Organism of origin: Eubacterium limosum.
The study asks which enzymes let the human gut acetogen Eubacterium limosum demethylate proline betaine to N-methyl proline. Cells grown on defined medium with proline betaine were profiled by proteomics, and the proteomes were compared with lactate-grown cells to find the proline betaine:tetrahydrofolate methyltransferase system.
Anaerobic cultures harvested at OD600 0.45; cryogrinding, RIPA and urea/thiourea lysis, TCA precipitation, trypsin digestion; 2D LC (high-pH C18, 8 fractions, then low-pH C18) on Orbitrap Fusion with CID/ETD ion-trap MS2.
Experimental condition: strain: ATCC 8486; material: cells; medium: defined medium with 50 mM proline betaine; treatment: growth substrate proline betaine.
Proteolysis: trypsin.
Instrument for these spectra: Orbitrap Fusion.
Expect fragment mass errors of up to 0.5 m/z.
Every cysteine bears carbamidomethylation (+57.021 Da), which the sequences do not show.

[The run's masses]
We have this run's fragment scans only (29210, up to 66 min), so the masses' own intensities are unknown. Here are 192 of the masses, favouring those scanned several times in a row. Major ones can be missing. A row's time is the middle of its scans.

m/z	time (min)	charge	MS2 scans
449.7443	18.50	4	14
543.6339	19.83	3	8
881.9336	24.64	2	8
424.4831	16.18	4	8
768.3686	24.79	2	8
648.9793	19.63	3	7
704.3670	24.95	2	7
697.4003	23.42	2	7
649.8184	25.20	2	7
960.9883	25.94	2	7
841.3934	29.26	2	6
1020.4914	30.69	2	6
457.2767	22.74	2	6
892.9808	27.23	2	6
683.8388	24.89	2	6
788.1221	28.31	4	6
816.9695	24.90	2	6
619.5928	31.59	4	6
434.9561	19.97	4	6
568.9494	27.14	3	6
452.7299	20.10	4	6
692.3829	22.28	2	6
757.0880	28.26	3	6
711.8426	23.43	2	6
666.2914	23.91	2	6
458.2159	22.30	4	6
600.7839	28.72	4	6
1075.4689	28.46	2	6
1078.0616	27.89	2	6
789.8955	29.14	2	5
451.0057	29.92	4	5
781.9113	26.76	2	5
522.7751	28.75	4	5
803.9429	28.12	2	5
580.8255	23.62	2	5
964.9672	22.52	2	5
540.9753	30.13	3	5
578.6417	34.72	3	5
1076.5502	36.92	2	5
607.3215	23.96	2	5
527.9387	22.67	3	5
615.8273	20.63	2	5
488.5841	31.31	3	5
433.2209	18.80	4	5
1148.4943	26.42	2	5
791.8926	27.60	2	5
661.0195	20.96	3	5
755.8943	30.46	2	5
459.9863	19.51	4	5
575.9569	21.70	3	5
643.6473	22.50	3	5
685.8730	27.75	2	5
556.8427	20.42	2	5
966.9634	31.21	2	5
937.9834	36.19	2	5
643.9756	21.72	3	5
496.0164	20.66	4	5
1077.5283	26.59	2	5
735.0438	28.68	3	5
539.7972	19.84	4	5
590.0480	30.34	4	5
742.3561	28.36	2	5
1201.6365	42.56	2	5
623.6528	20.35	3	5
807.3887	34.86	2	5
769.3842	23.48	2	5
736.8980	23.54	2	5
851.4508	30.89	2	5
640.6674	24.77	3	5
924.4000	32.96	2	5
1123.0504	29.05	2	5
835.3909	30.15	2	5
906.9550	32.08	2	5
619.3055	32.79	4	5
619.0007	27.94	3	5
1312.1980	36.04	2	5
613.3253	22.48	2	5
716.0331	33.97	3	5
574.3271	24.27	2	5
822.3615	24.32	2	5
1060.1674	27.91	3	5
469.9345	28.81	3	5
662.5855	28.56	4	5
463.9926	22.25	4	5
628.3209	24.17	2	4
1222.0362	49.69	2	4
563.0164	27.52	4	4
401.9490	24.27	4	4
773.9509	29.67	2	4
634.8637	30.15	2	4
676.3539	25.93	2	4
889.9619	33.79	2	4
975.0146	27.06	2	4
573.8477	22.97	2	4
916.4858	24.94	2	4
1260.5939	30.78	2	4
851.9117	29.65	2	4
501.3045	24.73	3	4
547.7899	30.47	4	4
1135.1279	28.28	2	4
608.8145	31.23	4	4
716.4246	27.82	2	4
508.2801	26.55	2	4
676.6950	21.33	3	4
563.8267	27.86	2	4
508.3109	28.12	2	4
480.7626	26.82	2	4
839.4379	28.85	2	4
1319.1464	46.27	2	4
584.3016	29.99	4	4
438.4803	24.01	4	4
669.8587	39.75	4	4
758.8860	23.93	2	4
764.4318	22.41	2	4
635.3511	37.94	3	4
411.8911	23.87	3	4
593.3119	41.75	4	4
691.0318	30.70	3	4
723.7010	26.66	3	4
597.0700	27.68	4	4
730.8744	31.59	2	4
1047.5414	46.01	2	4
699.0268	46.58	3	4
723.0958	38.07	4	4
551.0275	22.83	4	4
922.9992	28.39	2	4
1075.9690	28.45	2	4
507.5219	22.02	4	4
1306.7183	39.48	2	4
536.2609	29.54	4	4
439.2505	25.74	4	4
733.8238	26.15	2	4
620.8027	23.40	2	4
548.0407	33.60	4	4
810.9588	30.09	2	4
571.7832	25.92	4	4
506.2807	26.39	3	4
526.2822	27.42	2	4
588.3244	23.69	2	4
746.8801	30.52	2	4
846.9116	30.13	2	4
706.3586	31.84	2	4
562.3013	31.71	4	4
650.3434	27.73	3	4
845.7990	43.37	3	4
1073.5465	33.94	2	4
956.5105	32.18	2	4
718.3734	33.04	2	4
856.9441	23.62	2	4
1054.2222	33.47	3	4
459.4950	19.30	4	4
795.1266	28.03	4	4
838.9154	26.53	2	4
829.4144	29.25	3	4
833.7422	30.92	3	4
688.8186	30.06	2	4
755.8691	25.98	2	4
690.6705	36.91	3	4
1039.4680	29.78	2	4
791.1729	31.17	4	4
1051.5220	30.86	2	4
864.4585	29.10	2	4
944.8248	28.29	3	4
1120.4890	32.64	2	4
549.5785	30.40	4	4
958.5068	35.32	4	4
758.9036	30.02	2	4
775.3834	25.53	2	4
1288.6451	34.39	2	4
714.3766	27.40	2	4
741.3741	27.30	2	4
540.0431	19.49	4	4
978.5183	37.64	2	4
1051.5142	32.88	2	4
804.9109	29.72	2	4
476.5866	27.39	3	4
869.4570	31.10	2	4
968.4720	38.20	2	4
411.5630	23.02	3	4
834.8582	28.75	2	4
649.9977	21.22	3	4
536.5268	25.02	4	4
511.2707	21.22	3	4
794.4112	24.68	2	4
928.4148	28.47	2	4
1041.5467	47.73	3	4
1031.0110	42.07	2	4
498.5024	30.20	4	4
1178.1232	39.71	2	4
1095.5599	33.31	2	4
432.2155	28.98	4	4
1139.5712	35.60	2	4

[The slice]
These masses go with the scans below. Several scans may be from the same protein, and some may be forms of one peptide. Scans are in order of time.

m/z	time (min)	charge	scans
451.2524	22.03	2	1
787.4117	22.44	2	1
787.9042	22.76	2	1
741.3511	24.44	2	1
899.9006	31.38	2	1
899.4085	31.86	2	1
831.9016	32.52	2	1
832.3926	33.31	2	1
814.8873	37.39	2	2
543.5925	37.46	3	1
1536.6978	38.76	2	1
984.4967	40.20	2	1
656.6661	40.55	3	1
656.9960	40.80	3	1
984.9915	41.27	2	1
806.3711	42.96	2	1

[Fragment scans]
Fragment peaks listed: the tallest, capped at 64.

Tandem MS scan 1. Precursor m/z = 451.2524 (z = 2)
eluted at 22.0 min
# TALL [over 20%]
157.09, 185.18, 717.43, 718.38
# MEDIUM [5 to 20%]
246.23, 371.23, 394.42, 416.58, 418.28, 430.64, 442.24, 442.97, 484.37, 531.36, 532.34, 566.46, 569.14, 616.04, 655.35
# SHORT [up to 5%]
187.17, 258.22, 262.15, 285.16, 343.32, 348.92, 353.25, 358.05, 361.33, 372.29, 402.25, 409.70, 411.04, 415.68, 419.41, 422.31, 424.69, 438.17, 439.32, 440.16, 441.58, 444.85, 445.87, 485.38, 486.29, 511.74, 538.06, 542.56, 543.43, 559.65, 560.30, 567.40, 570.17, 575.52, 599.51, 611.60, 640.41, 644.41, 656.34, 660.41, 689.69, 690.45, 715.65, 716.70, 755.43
What each peak is:
246.23,y2
531.36,y5
660.41,y6
717.43,y7
185.18,b2
371.23,b4
486.29,b5
755.43,b8
353.25,b4-H2O
157.09,a2
442.24,prec-H2O++
372.29,b4 iso1
532.34,y5 iso1
718.38,y7 iso1
ID: AIGEDLGVK
Confidence in the match: 0.99
Protein: Amino acid ABC transporter substrate-binding protein (B2M23_15630, A0AAC9W486)

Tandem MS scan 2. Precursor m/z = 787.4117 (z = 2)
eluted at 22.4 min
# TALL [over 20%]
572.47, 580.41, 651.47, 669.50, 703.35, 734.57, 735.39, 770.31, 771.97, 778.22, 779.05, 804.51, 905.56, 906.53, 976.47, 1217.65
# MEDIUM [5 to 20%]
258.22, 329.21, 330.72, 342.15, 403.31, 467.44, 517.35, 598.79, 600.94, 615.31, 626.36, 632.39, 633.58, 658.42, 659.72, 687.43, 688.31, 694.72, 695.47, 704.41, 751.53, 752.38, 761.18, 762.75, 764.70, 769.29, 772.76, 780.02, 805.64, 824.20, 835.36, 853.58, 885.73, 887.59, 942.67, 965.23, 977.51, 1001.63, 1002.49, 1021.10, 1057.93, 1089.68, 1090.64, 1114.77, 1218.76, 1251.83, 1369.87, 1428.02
What each peak is:
403.31,y4
517.35,y5
632.39,y6
703.35,y7
804.51,y8
905.56,y9
976.47,y10
1089.68,y11
1217.65,y12
687.43,y14++
669.50,b7
770.31,b8
942.67,b10
1428.02,b15
615.31,y6-NH3
467.44,b5-H2O
580.41,b6-H2O
651.47,b7-H2O
752.38,b8-H2O
853.58,b9-H2O
778.22,prec-H2O++
633.58,y6 iso1
704.41,y7 iso1
805.64,y8 iso1
977.51,y10 iso1
1218.76,y12 iso1
ID: TVGVQLATTADNGAQK
Confidence in the match: 0.99
Protein: Amino acid ABC transporter substrate-binding protein (B2M23_15630, A0AAC9W486)

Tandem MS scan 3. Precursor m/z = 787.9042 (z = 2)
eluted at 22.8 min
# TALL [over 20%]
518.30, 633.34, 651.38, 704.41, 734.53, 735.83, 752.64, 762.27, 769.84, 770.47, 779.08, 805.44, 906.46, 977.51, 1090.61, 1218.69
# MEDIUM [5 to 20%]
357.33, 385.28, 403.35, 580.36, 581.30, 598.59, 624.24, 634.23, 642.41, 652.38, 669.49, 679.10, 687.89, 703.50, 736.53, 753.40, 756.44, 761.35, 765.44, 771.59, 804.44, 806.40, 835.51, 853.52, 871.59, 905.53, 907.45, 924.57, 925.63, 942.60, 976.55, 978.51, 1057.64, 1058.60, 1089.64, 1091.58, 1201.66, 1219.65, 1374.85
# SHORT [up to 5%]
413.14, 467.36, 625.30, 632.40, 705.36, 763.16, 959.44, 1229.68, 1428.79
Against scan 2, this peptide measures about 0.98 Da heavier. Shared peaks include that scan's b7, b8, b10 and y14++.
What each peak is:
518.30,y5
633.34,y6
704.41,y7
805.44,y8
906.46,y9
977.51,y10
1090.61,y11
1218.69,y12
1374.85,y14
687.89,y14++
357.33,b4
669.49,b7
770.47,b8
871.59,b9
942.60,b10
1057.64,b11
1229.68,b13
1428.79,b15
385.28,y4-H2O
959.44,y10-H2O
467.36,b5-H2O
580.36,b6-H2O
651.38,b7-H2O
853.52,b9-H2O
924.57,b10-H2O
779.08,prec-H2O++
634.23,y6 iso1
705.36,y7 iso1
771.59,b8 iso1
806.40,y8 iso1
907.45,y9 iso1
978.51,y10 iso1
1058.60,b11 iso1
1091.58,y11 iso1
1219.65,y12 iso1
ID: TVGVQLATTADN(+0.98)GAQK
Confidence in the match: 0.95
Protein: Amino acid ABC transporter substrate-binding protein (B2M23_15630, A0AAC9W486)

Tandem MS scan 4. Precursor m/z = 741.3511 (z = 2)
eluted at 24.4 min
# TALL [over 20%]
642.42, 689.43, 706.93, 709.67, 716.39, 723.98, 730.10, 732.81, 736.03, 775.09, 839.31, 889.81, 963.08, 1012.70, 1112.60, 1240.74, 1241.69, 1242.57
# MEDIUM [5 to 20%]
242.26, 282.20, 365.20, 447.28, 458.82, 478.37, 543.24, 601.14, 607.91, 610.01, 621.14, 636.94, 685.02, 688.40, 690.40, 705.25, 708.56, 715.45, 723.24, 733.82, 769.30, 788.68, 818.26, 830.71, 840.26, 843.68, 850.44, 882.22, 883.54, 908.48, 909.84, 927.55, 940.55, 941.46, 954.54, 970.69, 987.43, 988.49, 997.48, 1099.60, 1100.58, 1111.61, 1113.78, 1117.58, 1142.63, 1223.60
What each peak is:
365.20,y3
478.37,y4
708.56,y6
839.31,y7
940.55,y8
997.48,y9
1111.61,y10
1240.74,y11
685.02,y12++
242.26,b2
1117.58,b10
987.43,b9-NH3
1099.60,b10-H2O
840.26,y7 iso1
1100.58,b10-H2O iso1
1241.69,y11 iso1
ID: LQENGTMTEISMK
Confidence in the match: 0.99
Protein: Amino acid ABC transporter substrate-binding protein (B2M23_15630, A0AAC9W486)

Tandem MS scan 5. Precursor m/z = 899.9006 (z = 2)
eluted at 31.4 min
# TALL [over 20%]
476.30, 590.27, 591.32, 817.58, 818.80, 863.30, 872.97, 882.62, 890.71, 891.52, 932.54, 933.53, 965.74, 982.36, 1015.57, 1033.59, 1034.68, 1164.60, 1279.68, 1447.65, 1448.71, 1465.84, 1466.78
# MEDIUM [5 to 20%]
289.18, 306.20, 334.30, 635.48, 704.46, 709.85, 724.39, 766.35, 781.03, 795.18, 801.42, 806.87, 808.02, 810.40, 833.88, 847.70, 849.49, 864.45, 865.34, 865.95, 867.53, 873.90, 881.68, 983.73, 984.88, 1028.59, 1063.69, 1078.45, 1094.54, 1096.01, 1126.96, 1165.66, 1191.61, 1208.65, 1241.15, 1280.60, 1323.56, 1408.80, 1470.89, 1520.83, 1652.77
What each peak is:
476.30,y4
591.32,y5
704.46,y6
932.54,y8
1033.59,y9
1164.60,y10
1279.68,y11
1408.80,y12
1465.84,y13
806.87,y14++
334.30,b2
766.35,b6
867.53,b7
1208.65,b10
1323.56,b11
1652.77,b14
801.42,y7-NH3
1015.57,y9-H2O
849.49,b7-H2O
1078.45,b9-NH3
1191.61,b10-NH3
306.20,a2
890.71,prec-H2O++
933.53,y8 iso1
1034.68,y9 iso1
1165.66,y10 iso1
1280.60,y11 iso1
1466.78,y13 iso1
ID: WFGEDMTNNIN(+0.98)SEIK
Confidence in the match: 0.95
Protein: Amino acid ABC transporter substrate-binding protein (B2M23_15630, A0AAC9W486)

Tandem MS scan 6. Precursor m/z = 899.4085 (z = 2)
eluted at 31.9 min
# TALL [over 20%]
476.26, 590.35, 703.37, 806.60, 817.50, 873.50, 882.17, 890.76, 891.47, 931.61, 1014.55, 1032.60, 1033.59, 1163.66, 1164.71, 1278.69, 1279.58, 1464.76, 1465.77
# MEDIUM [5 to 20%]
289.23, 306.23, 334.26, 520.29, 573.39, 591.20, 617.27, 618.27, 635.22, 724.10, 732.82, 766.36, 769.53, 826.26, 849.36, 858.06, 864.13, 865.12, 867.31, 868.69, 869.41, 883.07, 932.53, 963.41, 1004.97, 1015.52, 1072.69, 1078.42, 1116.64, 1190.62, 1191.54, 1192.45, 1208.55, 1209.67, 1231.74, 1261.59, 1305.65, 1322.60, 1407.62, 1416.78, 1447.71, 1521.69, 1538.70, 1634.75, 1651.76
Against scan 5, this peptide measures about 0.98 Da lighter. Shared peaks include scan 5's b2, b6, b7, b10, y4 and y14++.
What each peak is:
476.26,y4
590.35,y5
703.37,y6
817.50,y7
931.61,y8
1032.60,y9
1163.66,y10
1278.69,y11
1407.62,y12
1464.76,y13
732.82,y13++
806.60,y14++
334.26,b2
520.29,b4
635.22,b5
766.36,b6
867.31,b7
1208.55,b10
1322.60,b11
1538.70,b13
1651.76,b14
1014.55,y9-H2O
1261.59,y11-NH3
1447.71,y13-NH3
617.27,b5-H2O
618.27,b5-NH3
849.36,b7-H2O
963.41,b8-H2O
1078.42,b9-NH3
1190.62,b10-H2O
1191.54,b10-NH3
1305.65,b11-NH3
1521.69,b13-NH3
1634.75,b14-NH3
306.23,a2
890.76,prec-H2O++
591.20,y5 iso1
932.53,y8 iso1
1033.59,y9 iso1
1164.71,y10 iso1
1192.45,b10-NH3 iso1
1209.67,b10 iso1
1279.58,y11 iso1
1465.77,y13 iso1
ID: WFGEDMTNNINSEIK
Confidence in the match: 0.99
Protein: Amino acid ABC transporter substrate-binding protein (B2M23_15630, A0AAC9W486)

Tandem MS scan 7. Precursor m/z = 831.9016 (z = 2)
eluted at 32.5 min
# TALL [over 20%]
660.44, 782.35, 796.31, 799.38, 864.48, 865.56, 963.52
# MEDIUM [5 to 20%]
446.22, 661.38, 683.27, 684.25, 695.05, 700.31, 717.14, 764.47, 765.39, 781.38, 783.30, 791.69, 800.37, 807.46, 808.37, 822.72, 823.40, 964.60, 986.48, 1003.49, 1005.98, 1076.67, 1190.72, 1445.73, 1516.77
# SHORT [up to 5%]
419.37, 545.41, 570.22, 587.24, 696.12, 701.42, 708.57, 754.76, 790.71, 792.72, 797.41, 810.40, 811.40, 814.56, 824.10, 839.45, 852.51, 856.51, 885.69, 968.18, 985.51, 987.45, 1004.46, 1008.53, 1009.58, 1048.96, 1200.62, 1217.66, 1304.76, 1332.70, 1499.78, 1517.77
What each peak is:
446.22,y4
545.41,y5
660.44,y6
807.46,y7
864.48,y8
963.52,y9
1076.67,y10
1190.72,y11
1304.76,y12
587.24,b5
700.31,b6
799.38,b7
856.51,b8
1003.49,b9
1217.66,b11
1332.70,b12
1445.73,b13
1516.77,b14
570.22,b5-NH3
683.27,b6-NH3
781.38,b7-H2O
782.35,b7-NH3
839.45,b8-NH3
985.51,b9-H2O
986.48,b9-NH3
1200.62,b11-NH3
1499.78,b14-NH3
822.72,prec-H2O++
661.38,y6 iso1
684.25,b6-NH3 iso1
701.42,b6 iso1
783.30,b7-NH3 iso1
800.37,b7 iso1
808.37,y7 iso1
865.56,y8 iso1
964.60,y9 iso1
987.45,b9-NH3 iso1
1004.46,b9 iso1
1517.77,b14 iso1
ID: DDQNNLVGFDVDLAK
Confidence in the match: 0.99
Protein: Amino acid ABC transporter substrate-binding protein (B2M23_15630, A0AAC9W486)

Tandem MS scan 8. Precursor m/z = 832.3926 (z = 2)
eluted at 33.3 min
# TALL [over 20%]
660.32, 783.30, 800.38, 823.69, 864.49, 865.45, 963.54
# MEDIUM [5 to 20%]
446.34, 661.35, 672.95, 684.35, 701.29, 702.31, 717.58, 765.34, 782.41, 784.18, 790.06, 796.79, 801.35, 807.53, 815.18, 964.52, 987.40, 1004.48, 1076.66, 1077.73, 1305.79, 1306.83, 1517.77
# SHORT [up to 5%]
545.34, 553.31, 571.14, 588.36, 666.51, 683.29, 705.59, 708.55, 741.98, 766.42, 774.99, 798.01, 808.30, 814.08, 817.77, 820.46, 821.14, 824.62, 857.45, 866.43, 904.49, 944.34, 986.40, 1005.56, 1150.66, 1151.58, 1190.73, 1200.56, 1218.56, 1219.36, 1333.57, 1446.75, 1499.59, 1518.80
Compared with scan 7, the neutral mass is about 0.98 Da heavier. Recurring here: scan 7's y4, y5, y6, y7, y8, y9, y10 and y11.
What each peak is:
446.34,y4
545.34,y5
660.32,y6
807.53,y7
864.49,y8
963.54,y9
1076.66,y10
1190.73,y11
1305.79,y12
717.58,y13++
774.99,y14++
588.36,b5
701.29,b6
800.38,b7
857.45,b8
1004.48,b9
1218.56,b11
1333.57,b12
1446.75,b13
1517.77,b14
571.14,b5-NH3
683.29,b6-H2O
684.35,b6-NH3
782.41,b7-H2O
783.30,b7-NH3
986.40,b9-H2O
987.40,b9-NH3
1200.56,b11-H2O
823.69,prec-H2O++
661.35,y6 iso1
702.31,b6 iso1
784.18,b7-NH3 iso1
801.35,b7 iso1
865.45,y8 iso1
964.52,y9 iso1
1005.56,b9 iso1
1077.73,y10 iso1
1219.36,b11 iso1
1306.83,y12 iso1
1518.80,b14 iso1
ID: DDQN(+0.98)NLVGFDVDLAK
Confidence in the match: 0.80
Runners-up: DDQNN(+0.98)LVGFDVDLAK (confidence 0.15)
Protein: Amino acid ABC transporter substrate-binding protein (B2M23_15630, A0AAC9W486)

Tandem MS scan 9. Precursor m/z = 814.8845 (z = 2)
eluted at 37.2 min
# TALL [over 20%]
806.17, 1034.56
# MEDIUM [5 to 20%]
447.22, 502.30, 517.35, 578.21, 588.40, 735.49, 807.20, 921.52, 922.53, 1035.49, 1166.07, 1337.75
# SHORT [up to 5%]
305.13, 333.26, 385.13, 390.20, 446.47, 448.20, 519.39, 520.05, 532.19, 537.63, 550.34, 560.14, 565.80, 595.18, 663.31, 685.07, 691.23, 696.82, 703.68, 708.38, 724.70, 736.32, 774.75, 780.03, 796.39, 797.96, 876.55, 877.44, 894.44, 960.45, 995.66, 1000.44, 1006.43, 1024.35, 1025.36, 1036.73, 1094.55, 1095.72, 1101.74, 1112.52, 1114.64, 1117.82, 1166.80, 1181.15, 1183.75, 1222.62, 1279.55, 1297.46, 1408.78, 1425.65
What each peak is:
333.26,y3
517.35,y5
588.40,y6
735.49,y7
921.52,y9
1034.56,y10
1222.62,y12
1337.75,y13
595.18,b5
708.38,b6
894.44,b8
1112.52,b10
1425.65,b13
390.20,b3-NH3
447.22,b4-NH3
578.21,b5-NH3
691.23,b6-NH3
877.44,b8-NH3
1094.55,b10-H2O
1279.55,b12-NH3
806.17,prec-H2O++
448.20,b4-NH3 iso1
736.32,y7 iso1
922.53,y9 iso1
1035.49,y10 iso1
ID: QYDGMLDAFAALEGK
Confidence in the match: 0.99
Protein: Amino acid ABC transporter substrate-binding protein (B2M23_15630, A0AAC9W486)

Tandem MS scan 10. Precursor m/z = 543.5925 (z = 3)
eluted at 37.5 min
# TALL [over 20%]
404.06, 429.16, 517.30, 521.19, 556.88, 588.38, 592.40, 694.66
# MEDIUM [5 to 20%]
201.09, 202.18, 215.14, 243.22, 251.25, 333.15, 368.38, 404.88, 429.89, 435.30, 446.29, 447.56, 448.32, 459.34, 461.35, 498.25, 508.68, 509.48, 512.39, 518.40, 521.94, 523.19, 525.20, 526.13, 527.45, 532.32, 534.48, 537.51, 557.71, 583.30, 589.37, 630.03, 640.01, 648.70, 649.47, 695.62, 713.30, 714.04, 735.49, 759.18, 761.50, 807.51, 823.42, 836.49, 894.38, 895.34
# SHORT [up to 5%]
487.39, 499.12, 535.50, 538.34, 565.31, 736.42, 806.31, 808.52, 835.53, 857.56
Same neutral mass as scan 9, in a different charge state and at about the same time. The peaks in common include scan 9's b8, y3, y5, y6 and y7.
What each peak is:
333.15,y3
446.29,y4
517.30,y5
588.38,y6
735.49,y7
368.38,y7++
404.06,y8++
461.35,y9++
823.42,b7
894.38,b8
521.19,b9++
556.88,b10++
592.40,b11++
713.30,b13++
429.16,y4-NH3
512.39,b9-H2O++
518.40,y5 iso1
589.37,y6 iso1
736.42,y7 iso1
895.34,b8 iso1
ID: QYDGMLDAFAALEGK
Confidence in the match: 0.99
Protein: Amino acid ABC transporter substrate-binding protein (B2M23_15630, A0AAC9W486)

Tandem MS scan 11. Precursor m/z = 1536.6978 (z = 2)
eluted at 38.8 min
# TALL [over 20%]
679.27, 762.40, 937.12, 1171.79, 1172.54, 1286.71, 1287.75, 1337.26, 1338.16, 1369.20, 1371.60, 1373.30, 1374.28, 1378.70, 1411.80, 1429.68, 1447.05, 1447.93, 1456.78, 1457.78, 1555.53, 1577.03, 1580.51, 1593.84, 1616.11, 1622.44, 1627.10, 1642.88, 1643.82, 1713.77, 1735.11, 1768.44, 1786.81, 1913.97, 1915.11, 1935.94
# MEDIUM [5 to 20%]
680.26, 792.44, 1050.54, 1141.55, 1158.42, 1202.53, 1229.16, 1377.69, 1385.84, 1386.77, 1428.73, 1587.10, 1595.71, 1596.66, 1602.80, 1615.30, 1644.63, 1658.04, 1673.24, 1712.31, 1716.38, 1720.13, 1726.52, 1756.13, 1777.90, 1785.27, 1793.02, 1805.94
What each peak is:
679.27,y5
792.44,y6
1171.79,y9
1286.71,y10
1385.84,y11
1456.78,y12
1642.88,y14
1756.13,y15
1913.97,y17
1050.54,y19++
762.40,b8
1158.42,b12
1429.68,b15
1141.55,b12-NH3
1411.80,b15-H2O
680.26,y5 iso1
1287.75,y10 iso1
1386.77,y11 iso1
1457.78,y12 iso1
1643.82,y14 iso1
1915.11,y17 iso1
ID: GDSASNDDPIADGTLSVAVDDTYLPMEFR at M+1
Confidence in the match: 0.90
Protein: Amino acid ABC transporter substrate-binding protein (B2M23_15630, A0AAC9W486)

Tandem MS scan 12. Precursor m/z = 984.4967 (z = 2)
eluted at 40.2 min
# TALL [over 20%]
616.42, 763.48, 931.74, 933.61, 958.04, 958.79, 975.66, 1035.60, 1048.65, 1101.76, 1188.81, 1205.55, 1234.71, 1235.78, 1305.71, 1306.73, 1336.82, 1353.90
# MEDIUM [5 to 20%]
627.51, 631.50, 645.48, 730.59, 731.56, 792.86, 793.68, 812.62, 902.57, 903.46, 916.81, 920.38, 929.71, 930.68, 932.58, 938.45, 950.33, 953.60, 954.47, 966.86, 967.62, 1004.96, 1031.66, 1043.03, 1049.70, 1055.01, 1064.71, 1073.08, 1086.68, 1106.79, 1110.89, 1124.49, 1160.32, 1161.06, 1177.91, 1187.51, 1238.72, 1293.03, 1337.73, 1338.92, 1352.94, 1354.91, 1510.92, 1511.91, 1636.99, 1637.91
What each peak is:
616.42,y6
763.48,y7
933.61,y9
1048.65,y10
1234.71,y11
1305.71,y12
920.38,b8
1035.60,b9
1205.55,b11
1636.99,b15
645.48,b6-H2O
902.57,b8-H2O
975.66,prec-H2O++
903.46,b8-H2O iso1
1049.70,y10 iso1
1235.78,y11 iso1
1306.73,y12 iso1
1637.91,b15 iso1
ID: VDFTTVAWDGIFNGLNAK
Confidence in the match: 0.90
Protein: Amino acid ABC transporter substrate-binding protein (B2M23_15630, A0AAC9W486)

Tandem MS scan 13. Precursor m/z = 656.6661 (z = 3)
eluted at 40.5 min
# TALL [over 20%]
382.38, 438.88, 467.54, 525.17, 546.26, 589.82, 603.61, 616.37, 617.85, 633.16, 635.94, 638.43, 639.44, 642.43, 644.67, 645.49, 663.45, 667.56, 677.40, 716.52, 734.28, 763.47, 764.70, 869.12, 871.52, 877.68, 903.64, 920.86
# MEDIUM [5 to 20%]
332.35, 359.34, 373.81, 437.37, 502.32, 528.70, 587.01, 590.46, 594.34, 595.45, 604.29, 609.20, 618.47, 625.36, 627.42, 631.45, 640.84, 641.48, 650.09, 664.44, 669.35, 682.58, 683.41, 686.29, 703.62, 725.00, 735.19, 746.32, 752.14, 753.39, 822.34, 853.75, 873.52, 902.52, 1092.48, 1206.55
What each peak is:
332.35,y3
502.32,y5
616.37,y6
763.47,y7
382.38,y7++
438.88,y8++
467.54,y9++
525.17,y10++
617.85,y11++
877.68,y16++
663.45,b6
1092.48,b10
603.61,b11++
546.26,b5-H2O
594.34,b11-H2O++
725.00,b13-H2O++
734.28,b7 or b13++
753.39,y14++ or b14-H2O++
902.52,b8-H2O or b17-H2O++
664.44,b6 iso1
ID: VDFTTVAWDGIFNGLNAK
Confidence in the match: 0.99
Protein: Amino acid ABC transporter substrate-binding protein (B2M23_15630, A0AAC9W486)

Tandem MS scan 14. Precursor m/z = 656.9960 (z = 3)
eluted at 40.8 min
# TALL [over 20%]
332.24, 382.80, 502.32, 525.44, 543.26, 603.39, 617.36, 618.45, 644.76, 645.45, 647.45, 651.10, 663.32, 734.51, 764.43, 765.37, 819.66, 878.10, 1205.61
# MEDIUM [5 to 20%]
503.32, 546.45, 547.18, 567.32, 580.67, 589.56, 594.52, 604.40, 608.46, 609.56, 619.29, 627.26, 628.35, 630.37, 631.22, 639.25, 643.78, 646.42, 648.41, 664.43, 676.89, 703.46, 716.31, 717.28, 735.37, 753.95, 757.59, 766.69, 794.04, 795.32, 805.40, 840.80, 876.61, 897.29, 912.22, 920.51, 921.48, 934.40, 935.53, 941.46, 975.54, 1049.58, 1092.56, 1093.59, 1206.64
Against scan 13, this peptide measures about 0.99 Da heavier. Shared peaks include that scan's b6, b10, b11++, y3, y5, y7++, y10++ and y16++.
What each peak is:
332.24,y3
502.32,y5
617.36,y6
764.43,y7
382.80,y7++
1049.58,y10
525.44,y10++
618.45,y11++
703.46,y13++
878.10,y16++
935.53,y17++
663.32,b6
920.51,b8
1092.56,b10
1205.61,b11
603.39,b11++
676.89,b12++
819.66,b15++
876.61,b16++
912.22,b17++
594.52,b11-H2O++
734.51,b13++ or b7
753.95,y14++ or b14-H2O++
651.10,prec-H2O+++
503.32,y5 iso1
664.43,b6 iso1
765.37,y7 iso1
921.48,b8 iso1
1093.59,b10 iso1
1206.64,b11 iso1
ID: VDFTTVAWDGIFN(+0.98)GLNAK
Confidence in the match: 0.95
Protein: Amino acid ABC transporter substrate-binding protein (B2M23_15630, A0AAC9W486)

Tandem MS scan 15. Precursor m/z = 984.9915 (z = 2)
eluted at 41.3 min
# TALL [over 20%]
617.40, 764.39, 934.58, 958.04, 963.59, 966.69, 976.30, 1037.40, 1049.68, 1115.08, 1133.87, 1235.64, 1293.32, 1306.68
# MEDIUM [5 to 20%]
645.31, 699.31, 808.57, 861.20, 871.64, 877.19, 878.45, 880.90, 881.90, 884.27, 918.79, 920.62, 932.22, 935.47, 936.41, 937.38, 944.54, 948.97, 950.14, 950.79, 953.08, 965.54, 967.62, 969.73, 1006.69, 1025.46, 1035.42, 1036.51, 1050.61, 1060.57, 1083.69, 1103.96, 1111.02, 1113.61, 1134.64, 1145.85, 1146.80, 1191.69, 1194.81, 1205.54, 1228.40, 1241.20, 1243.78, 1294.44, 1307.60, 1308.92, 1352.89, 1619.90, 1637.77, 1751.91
The same neutral mass as scan 14, at another charge and at about the same time. Recurring here: scan 14's b8, b11, y6, y7 and y10.
What each peak is:
617.40,y6
764.39,y7
934.58,y9
1049.68,y10
1235.64,y11
1306.68,y12
920.62,b8
1035.42,b9
1205.54,b11
1637.77,b15
1751.91,b16
645.31,b6-H2O
1619.90,b15-H2O
976.30,prec-H2O++
935.47,y9 iso1
1050.61,y10 iso1
1307.60,y12 iso1
ID: VDFTTVAWDGIFN(+0.98)GLNAK
Confidence in the match: 0.90
Runners-up: VDFTTVAWDGIFNGLN(+0.98)AK (confidence 0.05)
Protein: Amino acid ABC transporter substrate-binding protein (B2M23_15630, A0AAC9W486)

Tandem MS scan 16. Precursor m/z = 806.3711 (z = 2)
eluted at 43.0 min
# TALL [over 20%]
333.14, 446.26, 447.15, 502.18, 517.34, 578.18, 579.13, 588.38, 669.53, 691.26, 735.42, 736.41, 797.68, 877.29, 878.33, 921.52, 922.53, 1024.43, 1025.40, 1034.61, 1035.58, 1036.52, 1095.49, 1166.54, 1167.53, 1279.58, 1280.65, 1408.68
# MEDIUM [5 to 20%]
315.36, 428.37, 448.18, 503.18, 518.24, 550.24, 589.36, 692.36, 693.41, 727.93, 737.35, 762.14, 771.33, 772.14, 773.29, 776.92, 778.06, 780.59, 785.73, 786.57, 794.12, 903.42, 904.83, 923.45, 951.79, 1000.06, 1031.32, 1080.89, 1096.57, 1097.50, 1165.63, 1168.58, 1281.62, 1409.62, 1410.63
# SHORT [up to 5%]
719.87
Against scan 9, this peptide measures about 17.03 Da lighter. Shared peaks include scan 9's y3, y5, y6, y7, y9 and y10. Shifted by that mass: scan 9's b5 to 578.18, b6 to 691.26, b8 to 877.29, b10 to 1095.49, b13 to 1408.68.
What each peak is:
333.14,y3
446.26,y4
517.34,y5
588.38,y6
735.42,y7
921.52,y9
1034.61,y10
1165.63,y11
669.53,y13++
578.18,b5
691.26,b6
877.29,b8
1024.43,b9
1095.49,b10
1166.54,b11
1279.58,b12
1408.68,b13
428.37,y4-H2O
903.42,y9-H2O
550.24,a5
797.68,prec-H2O++
518.24,y5 iso1
579.13,b5 iso1
589.36,y6 iso1
692.36,b6 iso1
736.41,y7 iso1
878.33,b8 iso1
922.53,y9 iso1
1025.40,b9 iso1
1035.58,y10 iso1
1096.57,b10 iso1
1167.53,b11 iso1
1280.65,b12 iso1
1409.62,b13 iso1
ID: (-17.03)-QYDGMLDAFAALEGK
Confidence in the match: 0.99
Protein: Amino acid ABC transporter substrate-binding protein (B2M23_15630, A0AAC9W486)

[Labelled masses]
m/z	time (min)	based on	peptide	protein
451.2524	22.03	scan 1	AIGEDLGVK	Amino acid ABC transporter substrate-binding protein (A0AAC9W486)
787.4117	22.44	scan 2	TVGVQLATTADNGAQK	Amino acid ABC transporter substrate-binding protein (A0AAC9W486)
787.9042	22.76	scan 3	TVGVQLATTADN(+0.98)GAQK	Amino acid ABC transporter substrate-binding protein (A0AAC9W486)
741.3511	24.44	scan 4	LQENGTMTEISMK	Amino acid ABC transporter substrate-binding protein (A0AAC9W486)
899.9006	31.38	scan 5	WFGEDMTNNIN(+0.98)SEIK	Amino acid ABC transporter substrate-binding protein (A0AAC9W486)
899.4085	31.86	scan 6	WFGEDMTNNINSEIK	Amino acid ABC transporter substrate-binding protein (A0AAC9W486)
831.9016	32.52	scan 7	DDQNNLVGFDVDLAK	Amino acid ABC transporter substrate-binding protein (A0AAC9W486)
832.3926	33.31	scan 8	DDQN(+0.98)NLVGFDVDLAK (site uncertain)	Amino acid ABC transporter substrate-binding protein (A0AAC9W486)
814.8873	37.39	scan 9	QYDGMLDAFAALEGK	Amino acid ABC transporter substrate-binding protein (A0AAC9W486)
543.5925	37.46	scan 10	QYDGMLDAFAALEGK	Amino acid ABC transporter substrate-binding protein (A0AAC9W486)
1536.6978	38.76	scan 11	GDSASNDDPIADGTLSVAVDDTYLPMEFR at M+1	Amino acid ABC transporter substrate-binding protein (A0AAC9W486)
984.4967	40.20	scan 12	VDFTTVAWDGIFNGLNAK	Amino acid ABC transporter substrate-binding protein (A0AAC9W486)
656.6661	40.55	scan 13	VDFTTVAWDGIFNGLNAK	Amino acid ABC transporter substrate-binding protein (A0AAC9W486)
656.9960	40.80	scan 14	VDFTTVAWDGIFN(+0.98)GLNAK	Amino acid ABC transporter substrate-binding protein (A0AAC9W486)
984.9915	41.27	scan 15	VDFTTVAWDGIFN(+0.98)GLNAK (site uncertain)	Amino acid ABC transporter substrate-binding protein (A0AAC9W486)
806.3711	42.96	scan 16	(-17.03)-QYDGMLDAFAALEGK	Amino acid ABC transporter substrate-binding protein (A0AAC9W486)

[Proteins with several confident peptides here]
- Scans 1, 2, 3, 4, 5, 6, 7, 8, 9, 10, 11, 12, 13, 14, 15 and 16: 8 peptides of Amino acid ABC transporter substrate-binding protein (B2M23_15630, A0AAC9W486). These scans cover residues 29-99, 150-165, 178-192 and 249-276 of its 279 residues.